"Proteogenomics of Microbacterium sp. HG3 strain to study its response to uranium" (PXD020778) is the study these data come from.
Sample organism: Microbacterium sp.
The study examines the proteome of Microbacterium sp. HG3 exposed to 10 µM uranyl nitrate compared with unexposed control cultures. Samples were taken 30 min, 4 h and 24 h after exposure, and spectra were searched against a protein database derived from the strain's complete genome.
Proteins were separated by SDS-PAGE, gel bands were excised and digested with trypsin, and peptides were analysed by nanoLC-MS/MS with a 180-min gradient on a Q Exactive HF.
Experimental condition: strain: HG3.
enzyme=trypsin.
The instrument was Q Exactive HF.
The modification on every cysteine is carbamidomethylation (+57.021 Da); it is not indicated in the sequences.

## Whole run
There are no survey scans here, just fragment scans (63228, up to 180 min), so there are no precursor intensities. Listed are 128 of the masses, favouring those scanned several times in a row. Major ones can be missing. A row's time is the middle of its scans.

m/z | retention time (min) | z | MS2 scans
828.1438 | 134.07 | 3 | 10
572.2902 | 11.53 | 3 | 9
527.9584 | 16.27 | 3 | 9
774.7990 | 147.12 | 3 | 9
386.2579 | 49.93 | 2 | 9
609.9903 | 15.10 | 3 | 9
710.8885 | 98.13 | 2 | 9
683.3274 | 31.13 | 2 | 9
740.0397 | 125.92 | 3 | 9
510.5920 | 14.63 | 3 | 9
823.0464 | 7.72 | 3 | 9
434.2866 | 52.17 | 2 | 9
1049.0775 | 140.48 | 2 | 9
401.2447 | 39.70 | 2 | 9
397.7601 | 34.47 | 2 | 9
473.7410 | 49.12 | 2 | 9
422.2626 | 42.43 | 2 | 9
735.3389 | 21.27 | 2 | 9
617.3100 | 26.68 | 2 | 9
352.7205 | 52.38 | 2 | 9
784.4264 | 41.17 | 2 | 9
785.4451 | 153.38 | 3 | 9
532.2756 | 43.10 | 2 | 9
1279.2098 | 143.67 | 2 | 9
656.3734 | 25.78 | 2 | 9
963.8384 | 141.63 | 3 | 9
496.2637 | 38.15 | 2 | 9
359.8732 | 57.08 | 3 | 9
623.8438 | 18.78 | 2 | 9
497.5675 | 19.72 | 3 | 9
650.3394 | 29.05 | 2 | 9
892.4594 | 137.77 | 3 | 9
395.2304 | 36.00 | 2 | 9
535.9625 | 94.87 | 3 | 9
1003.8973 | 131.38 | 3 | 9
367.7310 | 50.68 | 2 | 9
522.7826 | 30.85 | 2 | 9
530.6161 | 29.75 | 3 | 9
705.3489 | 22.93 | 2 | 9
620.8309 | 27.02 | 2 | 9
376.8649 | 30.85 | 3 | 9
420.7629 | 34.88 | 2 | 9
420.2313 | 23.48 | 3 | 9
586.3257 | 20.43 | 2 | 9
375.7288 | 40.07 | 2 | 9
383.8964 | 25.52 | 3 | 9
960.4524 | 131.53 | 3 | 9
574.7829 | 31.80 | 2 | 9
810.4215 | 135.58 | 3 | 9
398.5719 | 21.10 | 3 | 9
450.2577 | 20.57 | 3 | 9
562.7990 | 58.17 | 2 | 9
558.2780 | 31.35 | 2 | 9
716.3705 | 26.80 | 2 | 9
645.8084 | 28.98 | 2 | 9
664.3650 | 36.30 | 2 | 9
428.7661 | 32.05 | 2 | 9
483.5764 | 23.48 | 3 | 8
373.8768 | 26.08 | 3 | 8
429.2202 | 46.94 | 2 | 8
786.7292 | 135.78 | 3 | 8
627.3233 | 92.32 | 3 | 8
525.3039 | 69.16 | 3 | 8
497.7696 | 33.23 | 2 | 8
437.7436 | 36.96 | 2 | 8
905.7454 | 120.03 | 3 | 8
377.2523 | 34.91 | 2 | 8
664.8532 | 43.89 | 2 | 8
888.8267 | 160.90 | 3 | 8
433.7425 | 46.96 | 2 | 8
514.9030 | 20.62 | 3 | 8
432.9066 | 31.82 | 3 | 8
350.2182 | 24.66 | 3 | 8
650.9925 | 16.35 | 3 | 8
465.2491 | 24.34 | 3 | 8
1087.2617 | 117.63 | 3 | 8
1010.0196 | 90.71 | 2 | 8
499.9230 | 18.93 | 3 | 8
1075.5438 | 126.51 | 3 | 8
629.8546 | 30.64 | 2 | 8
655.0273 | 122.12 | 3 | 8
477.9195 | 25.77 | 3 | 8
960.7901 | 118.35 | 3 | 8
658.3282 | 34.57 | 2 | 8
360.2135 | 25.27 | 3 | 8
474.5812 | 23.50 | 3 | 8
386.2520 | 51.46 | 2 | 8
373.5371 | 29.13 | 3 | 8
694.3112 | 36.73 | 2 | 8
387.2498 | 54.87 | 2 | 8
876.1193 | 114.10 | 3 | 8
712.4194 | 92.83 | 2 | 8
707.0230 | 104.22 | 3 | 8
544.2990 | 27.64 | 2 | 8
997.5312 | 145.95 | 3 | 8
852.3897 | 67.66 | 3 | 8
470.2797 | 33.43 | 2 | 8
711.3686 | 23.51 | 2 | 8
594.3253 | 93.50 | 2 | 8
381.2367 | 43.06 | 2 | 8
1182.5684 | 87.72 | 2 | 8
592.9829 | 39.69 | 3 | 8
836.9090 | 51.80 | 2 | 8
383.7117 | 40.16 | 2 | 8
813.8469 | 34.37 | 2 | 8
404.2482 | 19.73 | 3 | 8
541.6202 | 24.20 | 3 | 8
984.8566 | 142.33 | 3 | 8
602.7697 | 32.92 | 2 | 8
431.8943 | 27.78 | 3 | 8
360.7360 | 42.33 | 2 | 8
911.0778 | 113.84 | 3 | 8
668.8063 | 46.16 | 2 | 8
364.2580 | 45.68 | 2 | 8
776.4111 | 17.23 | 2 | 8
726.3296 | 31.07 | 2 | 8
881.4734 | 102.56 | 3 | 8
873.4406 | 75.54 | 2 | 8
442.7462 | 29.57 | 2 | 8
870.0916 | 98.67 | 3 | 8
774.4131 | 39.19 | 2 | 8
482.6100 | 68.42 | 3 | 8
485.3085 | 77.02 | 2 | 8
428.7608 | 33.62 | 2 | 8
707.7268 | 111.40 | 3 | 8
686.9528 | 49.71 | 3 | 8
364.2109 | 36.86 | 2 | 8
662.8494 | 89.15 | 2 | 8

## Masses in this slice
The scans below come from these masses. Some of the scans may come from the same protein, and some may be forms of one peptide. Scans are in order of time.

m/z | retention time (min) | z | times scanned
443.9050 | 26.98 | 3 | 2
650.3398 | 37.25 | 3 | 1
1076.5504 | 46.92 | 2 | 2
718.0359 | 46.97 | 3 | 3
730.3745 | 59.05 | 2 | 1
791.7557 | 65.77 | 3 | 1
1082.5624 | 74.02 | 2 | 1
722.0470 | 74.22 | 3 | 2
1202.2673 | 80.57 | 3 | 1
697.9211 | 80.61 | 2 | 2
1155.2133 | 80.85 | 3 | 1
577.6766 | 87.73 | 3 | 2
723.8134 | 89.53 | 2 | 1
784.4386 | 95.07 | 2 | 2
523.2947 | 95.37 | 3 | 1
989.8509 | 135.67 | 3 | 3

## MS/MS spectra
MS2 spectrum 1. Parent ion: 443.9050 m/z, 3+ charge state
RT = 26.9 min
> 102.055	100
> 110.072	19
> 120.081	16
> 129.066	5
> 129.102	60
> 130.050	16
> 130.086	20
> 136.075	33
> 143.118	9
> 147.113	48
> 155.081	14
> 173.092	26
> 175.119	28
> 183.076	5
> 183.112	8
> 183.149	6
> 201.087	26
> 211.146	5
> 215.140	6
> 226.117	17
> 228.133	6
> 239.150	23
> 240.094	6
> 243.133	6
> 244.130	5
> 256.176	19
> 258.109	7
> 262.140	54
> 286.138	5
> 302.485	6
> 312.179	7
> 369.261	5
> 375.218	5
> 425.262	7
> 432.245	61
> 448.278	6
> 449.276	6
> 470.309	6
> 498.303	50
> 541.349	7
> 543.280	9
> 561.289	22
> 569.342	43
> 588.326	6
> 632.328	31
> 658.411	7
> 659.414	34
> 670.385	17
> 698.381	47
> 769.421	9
Proposed sequence: VRLEAEAEGLDK
Confidence in the match: 99%
Source protein: 3-isopropylmalate dehydratase large subunit (leuC, A0ACD4B1P6, Microbacterium maritypicum)
Marked peaks:
102.055,imm E
120.081,b2-17(2+)
129.102,y1-18
130.086,y1-17
147.113,y1
173.092,int EA-28
183.076,int EA-18
201.087,int EA
215.140,int LE-28
239.150,b2-17
243.133,int LE
244.130,y2-18
256.176,b2
258.109,int AEG
262.140,y2
286.138,int GLD
369.261,b3
432.245,y4
470.309,a4
498.303,b4
541.349,a5
543.280,y5-18
561.289,y5
569.342,b5
632.328,y6
670.385,a6
698.381,b6
769.421,b7

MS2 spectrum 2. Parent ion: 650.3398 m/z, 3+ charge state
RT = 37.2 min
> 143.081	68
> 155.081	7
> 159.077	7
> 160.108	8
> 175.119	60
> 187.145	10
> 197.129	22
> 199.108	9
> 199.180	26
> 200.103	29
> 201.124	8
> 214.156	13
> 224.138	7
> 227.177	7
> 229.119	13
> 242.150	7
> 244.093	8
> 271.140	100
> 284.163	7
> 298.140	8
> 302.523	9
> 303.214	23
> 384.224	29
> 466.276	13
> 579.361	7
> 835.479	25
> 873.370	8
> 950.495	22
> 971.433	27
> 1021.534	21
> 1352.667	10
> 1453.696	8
Proposed sequence: AAQLITSNEADQQLYKR
Confidence in the match: 99%
Marked peaks:
143.081,b2
175.119,y1
199.180,int LI-28
200.103,int AQ
214.156,int QL-28
227.177,int LI
242.150,int QL
244.093,int NE
271.140,b3
303.214,y2
384.224,b4
466.276,y3
579.361,y4
835.479,y6
1021.534,y8

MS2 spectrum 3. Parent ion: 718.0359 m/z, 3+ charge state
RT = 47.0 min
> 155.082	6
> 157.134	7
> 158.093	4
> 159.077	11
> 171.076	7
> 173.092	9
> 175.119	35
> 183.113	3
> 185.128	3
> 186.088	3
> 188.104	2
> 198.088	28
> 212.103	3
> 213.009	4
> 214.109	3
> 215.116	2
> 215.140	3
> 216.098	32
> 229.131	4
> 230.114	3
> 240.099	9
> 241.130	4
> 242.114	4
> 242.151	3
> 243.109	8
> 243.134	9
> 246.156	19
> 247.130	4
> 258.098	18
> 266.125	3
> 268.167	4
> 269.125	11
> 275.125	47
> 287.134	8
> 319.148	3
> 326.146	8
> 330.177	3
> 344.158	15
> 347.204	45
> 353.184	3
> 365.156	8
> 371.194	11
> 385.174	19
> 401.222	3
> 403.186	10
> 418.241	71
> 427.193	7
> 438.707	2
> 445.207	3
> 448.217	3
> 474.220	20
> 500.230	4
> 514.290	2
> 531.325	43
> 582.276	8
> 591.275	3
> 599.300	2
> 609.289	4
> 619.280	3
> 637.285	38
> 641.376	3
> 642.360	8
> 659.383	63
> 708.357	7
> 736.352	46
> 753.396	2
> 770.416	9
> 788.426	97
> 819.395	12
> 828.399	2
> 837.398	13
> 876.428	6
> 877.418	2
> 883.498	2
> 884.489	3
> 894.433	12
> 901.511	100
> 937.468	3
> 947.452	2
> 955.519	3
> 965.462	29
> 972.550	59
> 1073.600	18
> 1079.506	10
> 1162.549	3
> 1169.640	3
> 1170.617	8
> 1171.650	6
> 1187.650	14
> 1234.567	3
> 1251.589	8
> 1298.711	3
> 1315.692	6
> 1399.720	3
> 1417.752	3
Proposed sequence: HHQAYVTGANTALEQLATAR
Confidence in the match: 99%
Source protein: Superoxide dismutase (MLI01_15220, A0A4Y4B8U6, Microbacterium maritypicum)
Marked peaks:
155.082,int TA-18
157.134,int AL-28
158.093,y1-17
159.077,int TG
173.092,int TA
175.119,y1
185.128,int AL
186.088,int AN
188.104,int NT-28
198.088,int NT-18
212.103,int TGA-18
215.140,int LE-28
216.098,int NT
229.131,y2-17
230.114,int TGA
242.151,int QL
243.109,int GAN
243.134,int LE
246.156,y2
247.130,a2
266.125,int HQ
269.125,int ANT-18
275.125,b2
287.134,int ANT
319.148,b5(2+)
330.177,y3-17
344.158,int TGAN
347.204,y3
353.184,int LEQ-18
371.194,int LEQ
385.174,b3-18
403.186,b3
418.241,y4
438.707,b8-18(2+)
474.220,b4
531.325,y5
609.289,a5
619.280,b5-18
637.285,b5
641.376,y6-18
642.360,y6-17
659.383,y6
708.357,a6
736.352,b6
770.416,y7-18
788.426,y7
819.395,b7-18
837.398,b7
883.498,y8-18
884.489,y8-17
901.511,y8
937.468,a9
947.452,b9-18
955.519,y9-17
965.462,b9
972.550,y9
1073.600,y10
1079.506,b10
1162.549,b11-18
1170.617,y11-17
1187.650,y11
1234.567,b12-17
1251.589,b12
1315.692,y13
1399.720,y14-17

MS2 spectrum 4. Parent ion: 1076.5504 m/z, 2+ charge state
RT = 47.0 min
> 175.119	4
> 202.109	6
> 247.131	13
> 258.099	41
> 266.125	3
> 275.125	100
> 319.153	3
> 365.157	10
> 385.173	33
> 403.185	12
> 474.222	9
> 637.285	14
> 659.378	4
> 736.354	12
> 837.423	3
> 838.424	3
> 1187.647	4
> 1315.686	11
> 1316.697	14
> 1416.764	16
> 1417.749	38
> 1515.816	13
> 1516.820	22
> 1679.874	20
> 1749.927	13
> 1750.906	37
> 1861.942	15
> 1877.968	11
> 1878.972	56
The same neutral mass as scan 3, in a different charge state and at about the same time. Recurring here: that scan's b3, b4, b5, b6, y1, y6, y11 and y13.
Proposed sequence: HHQAYVTGANTALEQLATAR
Confidence in the match: 90%
Source protein: Superoxide dismutase (MLI01_15220, A0A4Y4B8U6, Microbacterium maritypicum)
Marked peaks:
175.119,y1
247.131,a2
266.125,int HQ
275.125,b2
385.173,b3-18
403.185,b3
474.222,b4
637.285,b5
659.378,y6
736.354,b6
1187.647,y11
1315.686,y13
1316.697,y13 iso1
1416.764,y14
1515.816,y15
1516.820,y15 iso1
1749.927,y17
1877.968,y18

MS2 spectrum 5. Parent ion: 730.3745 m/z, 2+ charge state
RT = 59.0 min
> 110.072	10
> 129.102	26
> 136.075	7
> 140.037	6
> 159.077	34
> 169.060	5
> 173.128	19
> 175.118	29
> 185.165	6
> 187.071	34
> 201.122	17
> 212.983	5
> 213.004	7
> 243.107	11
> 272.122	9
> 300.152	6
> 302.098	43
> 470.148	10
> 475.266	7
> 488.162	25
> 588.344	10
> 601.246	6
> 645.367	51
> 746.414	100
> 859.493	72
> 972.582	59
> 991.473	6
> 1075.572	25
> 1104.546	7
Proposed sequence: DADGELLTGAQTIR
Confidence in the match: 99%
Marked peaks:
159.077,a2
169.060,b2-18
175.118,y1
187.071,b2
302.098,b3
470.148,b5-18
488.162,b5
588.344,y5
601.246,b6
645.367,y6
746.414,y7
859.493,y8
972.582,y9

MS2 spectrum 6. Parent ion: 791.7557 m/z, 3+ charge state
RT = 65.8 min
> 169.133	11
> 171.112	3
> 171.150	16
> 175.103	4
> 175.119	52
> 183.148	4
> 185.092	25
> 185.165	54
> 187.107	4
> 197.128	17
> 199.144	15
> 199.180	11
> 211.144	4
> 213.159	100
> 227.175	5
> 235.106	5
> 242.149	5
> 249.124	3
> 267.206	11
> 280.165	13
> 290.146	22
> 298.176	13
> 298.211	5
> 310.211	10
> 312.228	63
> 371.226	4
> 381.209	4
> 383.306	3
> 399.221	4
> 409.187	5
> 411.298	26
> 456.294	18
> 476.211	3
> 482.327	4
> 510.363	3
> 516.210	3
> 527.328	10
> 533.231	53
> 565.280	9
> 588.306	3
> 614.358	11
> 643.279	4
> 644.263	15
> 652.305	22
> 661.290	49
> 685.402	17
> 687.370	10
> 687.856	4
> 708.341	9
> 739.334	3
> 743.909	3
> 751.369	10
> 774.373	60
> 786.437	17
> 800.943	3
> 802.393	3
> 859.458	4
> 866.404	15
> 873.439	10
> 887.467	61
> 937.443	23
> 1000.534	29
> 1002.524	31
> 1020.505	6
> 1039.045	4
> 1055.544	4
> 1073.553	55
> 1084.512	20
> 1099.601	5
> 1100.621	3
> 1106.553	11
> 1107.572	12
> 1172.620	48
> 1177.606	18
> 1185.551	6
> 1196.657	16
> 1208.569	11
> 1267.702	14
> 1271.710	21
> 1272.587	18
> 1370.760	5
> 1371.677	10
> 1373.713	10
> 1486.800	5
Proposed sequence: SPLTHADRIDAPVLLLQGGEDR
Confidence in the match: 99%
Marked peaks:
175.119,y1
185.092,b2
280.165,b3-18
290.146,y2
298.176,b3
310.211,int PVL
371.226,a4
381.209,b4-18
399.221,b4
476.211,y4
516.210,y5-17
533.231,y5
643.279,y6-18
644.263,y6-17
661.290,y6
687.370,b13(2+)
743.909,b14(2+)
774.373,y7
887.467,y8
1000.534,y9
1099.601,y10
1106.553,b10
1177.606,b11
1196.657,y11
1267.702,y12
1373.713,b13
1486.800,b14
Another precursor seems to contribute: VLVVVADTTASAPALR/2 at m/z 791.96, with b2 213.159, b3 312.228, b4 411.298, y4 456.294, b5 510.363, y5 527.328, y6 614.358, y7 685.402, y10 1002.524, y11 1073.553, y12 1172.620, y14 1370.760

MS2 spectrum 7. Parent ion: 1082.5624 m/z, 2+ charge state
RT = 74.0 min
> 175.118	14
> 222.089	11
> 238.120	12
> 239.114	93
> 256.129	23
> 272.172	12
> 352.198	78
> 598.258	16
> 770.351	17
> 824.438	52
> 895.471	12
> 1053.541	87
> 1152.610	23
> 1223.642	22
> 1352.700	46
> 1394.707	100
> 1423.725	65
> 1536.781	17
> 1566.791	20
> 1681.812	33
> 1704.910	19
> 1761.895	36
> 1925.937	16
Proposed sequence: SPAFGPALAEAVGTAPQAANAPR
Confidence in the match: 99%
Marked peaks:
175.118,y1
238.120,b3-18
256.129,b3
272.172,y2
824.438,y8
895.471,y9
1053.541,y11
1152.610,y12
1223.642,y13
1352.700,y14
1423.725,y15
1704.910,y18
1761.895,y19
Another precursor seems to contribute: THLMDATPVTLGQEFGGYAR/2 at m/z 1082.53, with b2 239.114, b3 352.198, b7 770.351, y13 1394.707, y15 1566.791, y16 1681.812, y18 1925.937

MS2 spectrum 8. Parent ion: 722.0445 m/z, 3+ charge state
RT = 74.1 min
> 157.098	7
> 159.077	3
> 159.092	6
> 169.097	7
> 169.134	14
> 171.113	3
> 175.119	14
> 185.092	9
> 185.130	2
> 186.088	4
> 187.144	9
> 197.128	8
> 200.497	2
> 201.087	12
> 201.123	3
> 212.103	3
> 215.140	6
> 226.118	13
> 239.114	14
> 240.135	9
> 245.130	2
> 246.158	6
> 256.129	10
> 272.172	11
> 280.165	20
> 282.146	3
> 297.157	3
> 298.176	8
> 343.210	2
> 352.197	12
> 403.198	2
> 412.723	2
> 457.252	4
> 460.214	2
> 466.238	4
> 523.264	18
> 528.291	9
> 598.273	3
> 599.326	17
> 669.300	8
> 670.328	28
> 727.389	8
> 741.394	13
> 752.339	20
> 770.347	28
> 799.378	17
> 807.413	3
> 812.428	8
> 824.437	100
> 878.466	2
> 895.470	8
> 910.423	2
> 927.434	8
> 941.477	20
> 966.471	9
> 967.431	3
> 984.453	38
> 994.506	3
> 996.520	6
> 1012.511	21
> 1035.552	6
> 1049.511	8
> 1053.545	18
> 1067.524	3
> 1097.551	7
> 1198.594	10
The same neutral mass as scan 7, at another charge and at about the same time. Recurring here: scan 7's b3, y1, y2, y8, y9 and y11.
Proposed sequence: SPAFGPALAEAVGTAPQAANAPR
Confidence in the match: 99%
Marked peaks:
157.098,a2
159.077,int GT
169.097,int PA
171.113,int AV
175.119,y1
185.092,b2
185.130,int AL
186.088,int AN
201.087,int AE
226.118,int PQ
256.129,b3
272.172,y2
297.157,int APQ
343.210,y3
403.198,b4
412.723,y8(2+)
457.252,y4
460.214,b5
528.291,y5
599.326,y6
727.389,y7
741.394,b8
807.413,y8-17
812.428,b9
824.437,y8
895.470,y9
941.477,b10
994.506,b11-18
996.520,y10
1012.511,b11
1053.545,y11
Another precursor seems to contribute: THLMDATPVTLGQEFGGYAR/3 at m/z 722.02, with b2 239.114, y2 246.158, b3 352.197, y4 466.238, y5 523.264, b6 669.300, y6 670.328, b7 770.347, y7 799.378, y8 927.434, b9 966.471, y9 984.453, b10 1067.524, y11 1198.594

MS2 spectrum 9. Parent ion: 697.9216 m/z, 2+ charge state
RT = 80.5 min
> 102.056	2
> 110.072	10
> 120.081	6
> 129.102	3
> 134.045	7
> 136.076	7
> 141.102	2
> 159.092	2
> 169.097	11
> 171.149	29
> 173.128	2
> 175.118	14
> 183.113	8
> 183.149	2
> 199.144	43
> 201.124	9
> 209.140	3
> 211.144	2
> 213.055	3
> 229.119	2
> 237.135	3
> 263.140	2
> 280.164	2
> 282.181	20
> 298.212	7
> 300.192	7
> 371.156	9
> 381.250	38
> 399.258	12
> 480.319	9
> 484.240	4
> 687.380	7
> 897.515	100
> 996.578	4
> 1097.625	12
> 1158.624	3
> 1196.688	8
Proposed sequence: VVVTVPLGVLQDR
Confidence in the match: 99%
Marked peaks:
171.149,a2
173.128,int VT-28
175.118,y1
183.113,int VT-18
183.149,int PL-28
199.144,b2
201.124,int VT
211.144,int PL
282.181,int VVT-18
298.212,b3
300.192,int VVT
381.250,b4-18
399.258,b4
480.319,b5-18
687.380,y6
897.515,y8
996.578,y9
1097.625,y10
1196.688,y11

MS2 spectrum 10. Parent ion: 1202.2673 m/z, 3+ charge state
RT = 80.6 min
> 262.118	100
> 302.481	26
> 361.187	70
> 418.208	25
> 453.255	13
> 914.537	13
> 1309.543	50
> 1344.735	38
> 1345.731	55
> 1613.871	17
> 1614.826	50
Proposed sequence: NFVGLSDGTQEWTNPATGAKGEGPLYKDVIFHR
Confidence in the match: 60%
Competing matches: another sequence or form 40%
Source protein: Peptidyl-prolyl cis-trans isomerase (MTE01_18780, A0A4Y3QMQ1, Microbacterium testaceum), if the peptide is right
Marked peaks:
262.118,b2
361.187,b3
418.208,b4
914.537,y7
1344.735,y11
1345.731,y11 iso1

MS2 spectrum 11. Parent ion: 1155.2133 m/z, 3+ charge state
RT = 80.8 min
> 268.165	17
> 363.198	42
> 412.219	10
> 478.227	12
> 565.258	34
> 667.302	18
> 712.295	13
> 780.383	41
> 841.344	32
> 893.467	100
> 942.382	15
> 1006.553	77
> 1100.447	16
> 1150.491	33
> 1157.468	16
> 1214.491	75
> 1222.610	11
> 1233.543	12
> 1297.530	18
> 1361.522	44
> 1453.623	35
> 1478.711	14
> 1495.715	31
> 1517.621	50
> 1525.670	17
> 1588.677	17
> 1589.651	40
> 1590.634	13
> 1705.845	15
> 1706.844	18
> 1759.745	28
Proposed sequence: ALHTEDLLITDESGPIGLAGVM[Oxidation]GGGTTEM[Oxidation]SDSTR
Confidence in the match: 99%
Marked peaks:
268.165,int GPI
363.198,y3
478.227,y4
565.258,y5
667.302,b6
712.295,y6
780.383,b7
841.344,y7
893.467,b8
942.382,y8
1006.553,b9
1100.447,y10
1150.491,y12-64
1157.468,y11
1214.491,y12
1222.610,b11
1297.530,y13-64
1361.522,y13
1453.623,y15-64
1495.715,b14
1517.621,y15
1588.677,y16
1705.845,b16
1706.844,b16 iso1

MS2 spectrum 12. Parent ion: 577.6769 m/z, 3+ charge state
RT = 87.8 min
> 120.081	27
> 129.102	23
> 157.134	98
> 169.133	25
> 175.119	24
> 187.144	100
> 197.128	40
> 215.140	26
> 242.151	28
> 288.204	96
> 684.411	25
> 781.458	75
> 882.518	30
Proposed sequence: ALGAVPVLQTPPAIDIR
Confidence in the match: 90%
Marked peaks:
157.134,a2
169.133,int VP-28
175.119,y1
197.128,int VP
242.151,b3
288.204,y2
684.411,y6
781.458,y7
882.518,y8

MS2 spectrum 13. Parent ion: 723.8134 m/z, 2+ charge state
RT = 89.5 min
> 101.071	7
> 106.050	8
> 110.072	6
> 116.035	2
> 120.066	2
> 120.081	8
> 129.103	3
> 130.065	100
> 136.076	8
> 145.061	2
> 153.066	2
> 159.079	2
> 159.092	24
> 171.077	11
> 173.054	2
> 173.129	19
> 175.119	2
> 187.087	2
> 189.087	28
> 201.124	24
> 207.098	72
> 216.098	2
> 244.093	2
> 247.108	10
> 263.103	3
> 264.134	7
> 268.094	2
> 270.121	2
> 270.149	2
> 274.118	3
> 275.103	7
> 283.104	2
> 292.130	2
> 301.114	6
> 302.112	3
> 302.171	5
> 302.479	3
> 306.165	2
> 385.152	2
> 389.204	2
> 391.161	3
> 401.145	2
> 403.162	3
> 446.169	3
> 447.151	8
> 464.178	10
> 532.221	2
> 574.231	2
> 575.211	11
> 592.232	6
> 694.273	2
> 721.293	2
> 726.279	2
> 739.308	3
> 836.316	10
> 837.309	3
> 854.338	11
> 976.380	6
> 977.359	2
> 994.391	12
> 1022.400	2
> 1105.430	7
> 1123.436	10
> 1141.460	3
Proposed sequence: QYGDQFDWTVTS
Confidence in the match: 99%
Source protein: Glycine betaine ABC transporter substrate-binding protein (F6W70_16165, A0AAD3WZC9, Microbacterium maritypicum)
Marked peaks:
101.071,a1
106.050,y1
120.081,imm F
136.076,imm Y
145.061,int GD-28
159.092,imm W
173.054,int GD
173.129,int TV-28
189.087,y2-18
201.124,int TV
207.098,y2
216.098,int DQ-28
244.093,int DQ
263.103,int FD
264.134,a2
274.118,b2-18
275.103,b2-17
292.130,b2
301.114,int GDQ
302.112,int DW
302.171,int TVT
306.165,y3
385.152,int DWT-18
389.204,y4-18
391.161,int DQF
403.162,int DWT
446.169,b4-18
447.151,b4-17
464.178,b4
574.231,b5-18
575.211,b5-17
592.232,b5
721.293,b6-18
739.308,b6
836.316,b7-18
837.309,b7-17
854.338,b7
1022.400,b8-18
1123.436,b9-18
1141.460,b9

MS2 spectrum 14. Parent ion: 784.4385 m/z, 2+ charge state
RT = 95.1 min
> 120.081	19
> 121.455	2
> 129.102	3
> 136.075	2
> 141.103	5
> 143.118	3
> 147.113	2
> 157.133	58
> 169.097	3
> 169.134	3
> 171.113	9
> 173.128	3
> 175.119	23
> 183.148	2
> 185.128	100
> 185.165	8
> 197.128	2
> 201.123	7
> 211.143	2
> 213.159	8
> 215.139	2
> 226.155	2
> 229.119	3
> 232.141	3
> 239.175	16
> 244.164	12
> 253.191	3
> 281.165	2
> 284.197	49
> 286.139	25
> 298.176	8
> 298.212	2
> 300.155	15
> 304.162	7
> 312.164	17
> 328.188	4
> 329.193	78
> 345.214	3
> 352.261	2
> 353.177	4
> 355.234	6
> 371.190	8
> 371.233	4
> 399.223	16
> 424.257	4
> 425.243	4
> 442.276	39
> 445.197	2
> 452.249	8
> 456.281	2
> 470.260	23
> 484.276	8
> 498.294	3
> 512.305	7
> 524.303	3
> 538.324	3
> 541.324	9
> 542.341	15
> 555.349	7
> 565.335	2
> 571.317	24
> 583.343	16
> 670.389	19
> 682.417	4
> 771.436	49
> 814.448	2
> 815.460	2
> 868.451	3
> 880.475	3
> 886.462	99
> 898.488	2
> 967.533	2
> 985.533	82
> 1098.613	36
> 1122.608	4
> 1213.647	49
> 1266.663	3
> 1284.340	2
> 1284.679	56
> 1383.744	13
Proposed sequence: ALVADLVDTVELPGR
Confidence in the match: 99%
Source protein: Peptide deformylase (def_1, A0A4Y4B7N2, Microbacterium maritypicum)
Marked peaks:
143.118,int VA-28
157.133,a2
171.113,int VA
173.128,int TV-28
175.119,y1
183.148,int LP-28
185.128,b2
185.165,int LV-28
201.123,int TV
211.143,int LP
213.159,int LV
229.119,int DL
232.141,y2
284.197,b3
286.139,int VAD
300.155,int ADL
312.164,y3-17
328.188,int DLV
329.193,y3
355.234,b4
399.223,int LVAD
442.276,y4
452.249,b5-18
470.260,b5
555.349,a6
565.335,b6-18
571.317,y5
583.343,b6
670.389,y6
682.417,b7
771.436,y7
868.451,y8-18
880.475,b9-18
886.462,y8
898.488,b9
985.533,y9
1098.613,y10
1213.647,y11
1266.663,y12-18
1284.679,y12
1383.744,y13

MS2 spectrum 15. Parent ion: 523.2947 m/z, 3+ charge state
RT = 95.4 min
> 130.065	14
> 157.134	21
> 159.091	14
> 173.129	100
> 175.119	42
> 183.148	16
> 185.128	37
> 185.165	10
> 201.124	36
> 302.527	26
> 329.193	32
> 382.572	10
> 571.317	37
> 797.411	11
Same neutral mass as scan 14, in a different charge state and at about the same time. Shared peaks include that scan's b2, y1, y3 and y5.
Proposed sequence: ALVADLVDTVELPGR
Confidence in the match: 90%
Source protein: Peptide deformylase (def_1, A0A4Y4B7N2, Microbacterium maritypicum)
Marked peaks:
157.134,a2
173.129,int TV-28
175.119,y1
185.128,b2
201.124,int TV
329.193,y3
571.317,y5

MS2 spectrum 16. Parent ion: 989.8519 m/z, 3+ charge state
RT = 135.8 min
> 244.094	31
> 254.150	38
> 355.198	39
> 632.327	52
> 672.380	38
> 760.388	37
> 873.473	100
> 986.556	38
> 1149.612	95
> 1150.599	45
Proposed sequence: GTITLGFLPSWTDGLSTAYLLQDQLEK
Confidence in the match: 60%
Competing matches: another sequence or form 40%
Source protein: Glycine betaine ABC transporter substrate-binding protein (F6W70_16165, A0AAD3WZC9, Microbacterium maritypicum), if the peptide is right
Marked peaks:
244.094,int QD
254.150,b3-18
355.198,b4-18
632.327,y5
672.380,b7-18
760.388,y6
873.473,y7
986.556,y8
1149.612,y9

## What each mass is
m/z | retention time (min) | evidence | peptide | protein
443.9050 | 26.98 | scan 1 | VRLEAEAEGLDK | leuC
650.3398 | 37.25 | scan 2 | AAQLITSNEADQQLYKR | -
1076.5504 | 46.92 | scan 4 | HHQAYVTGANTALEQLATAR | Superoxide dismutase (A0A4Y4B8U6)
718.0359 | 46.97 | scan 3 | HHQAYVTGANTALEQLATAR | Superoxide dismutase (A0A4Y4B8U6)
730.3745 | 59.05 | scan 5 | DADGELLTGAQTIR | -
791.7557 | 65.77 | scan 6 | SPLTHADRIDAPVLLLQGGEDR | -
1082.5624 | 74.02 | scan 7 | SPAFGPALAEAVGTAPQAANAPR | -
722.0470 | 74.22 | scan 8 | SPAFGPALAEAVGTAPQAANAPR | -
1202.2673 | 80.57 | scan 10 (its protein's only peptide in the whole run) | NFVGLSDGTQEWTNPATGAKGEGPLYKDVIFHR (uncertain) | Peptidyl-prolyl cis-trans isomerase (A0A4Y3QMQ1), if the peptide is right (rests on one peptide)
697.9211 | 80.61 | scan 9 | VVVTVPLGVLQDR | -
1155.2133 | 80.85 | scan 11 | ALHTEDLLITDESGPIGLAGVM[Oxidation]GGGTTEM[Oxidation]SDSTR | -
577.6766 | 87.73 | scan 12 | ALGAVPVLQTPPAIDIR | -
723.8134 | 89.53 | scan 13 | QYGDQFDWTVTS | Glycine betaine ABC transporter substrate-binding protein (A0AAD3WZC9)
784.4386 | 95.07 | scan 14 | ALVADLVDTVELPGR | Peptide deformylase (A0A4Y4B7N2)
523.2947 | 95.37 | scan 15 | ALVADLVDTVELPGR | Peptide deformylase (A0A4Y4B7N2)
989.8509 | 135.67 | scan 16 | GTITLGFLPSWTDGLSTAYLLQDQLEK (uncertain) | Glycine betaine ABC transporter substrate-binding protein (A0AAD3WZC9), if the peptide is right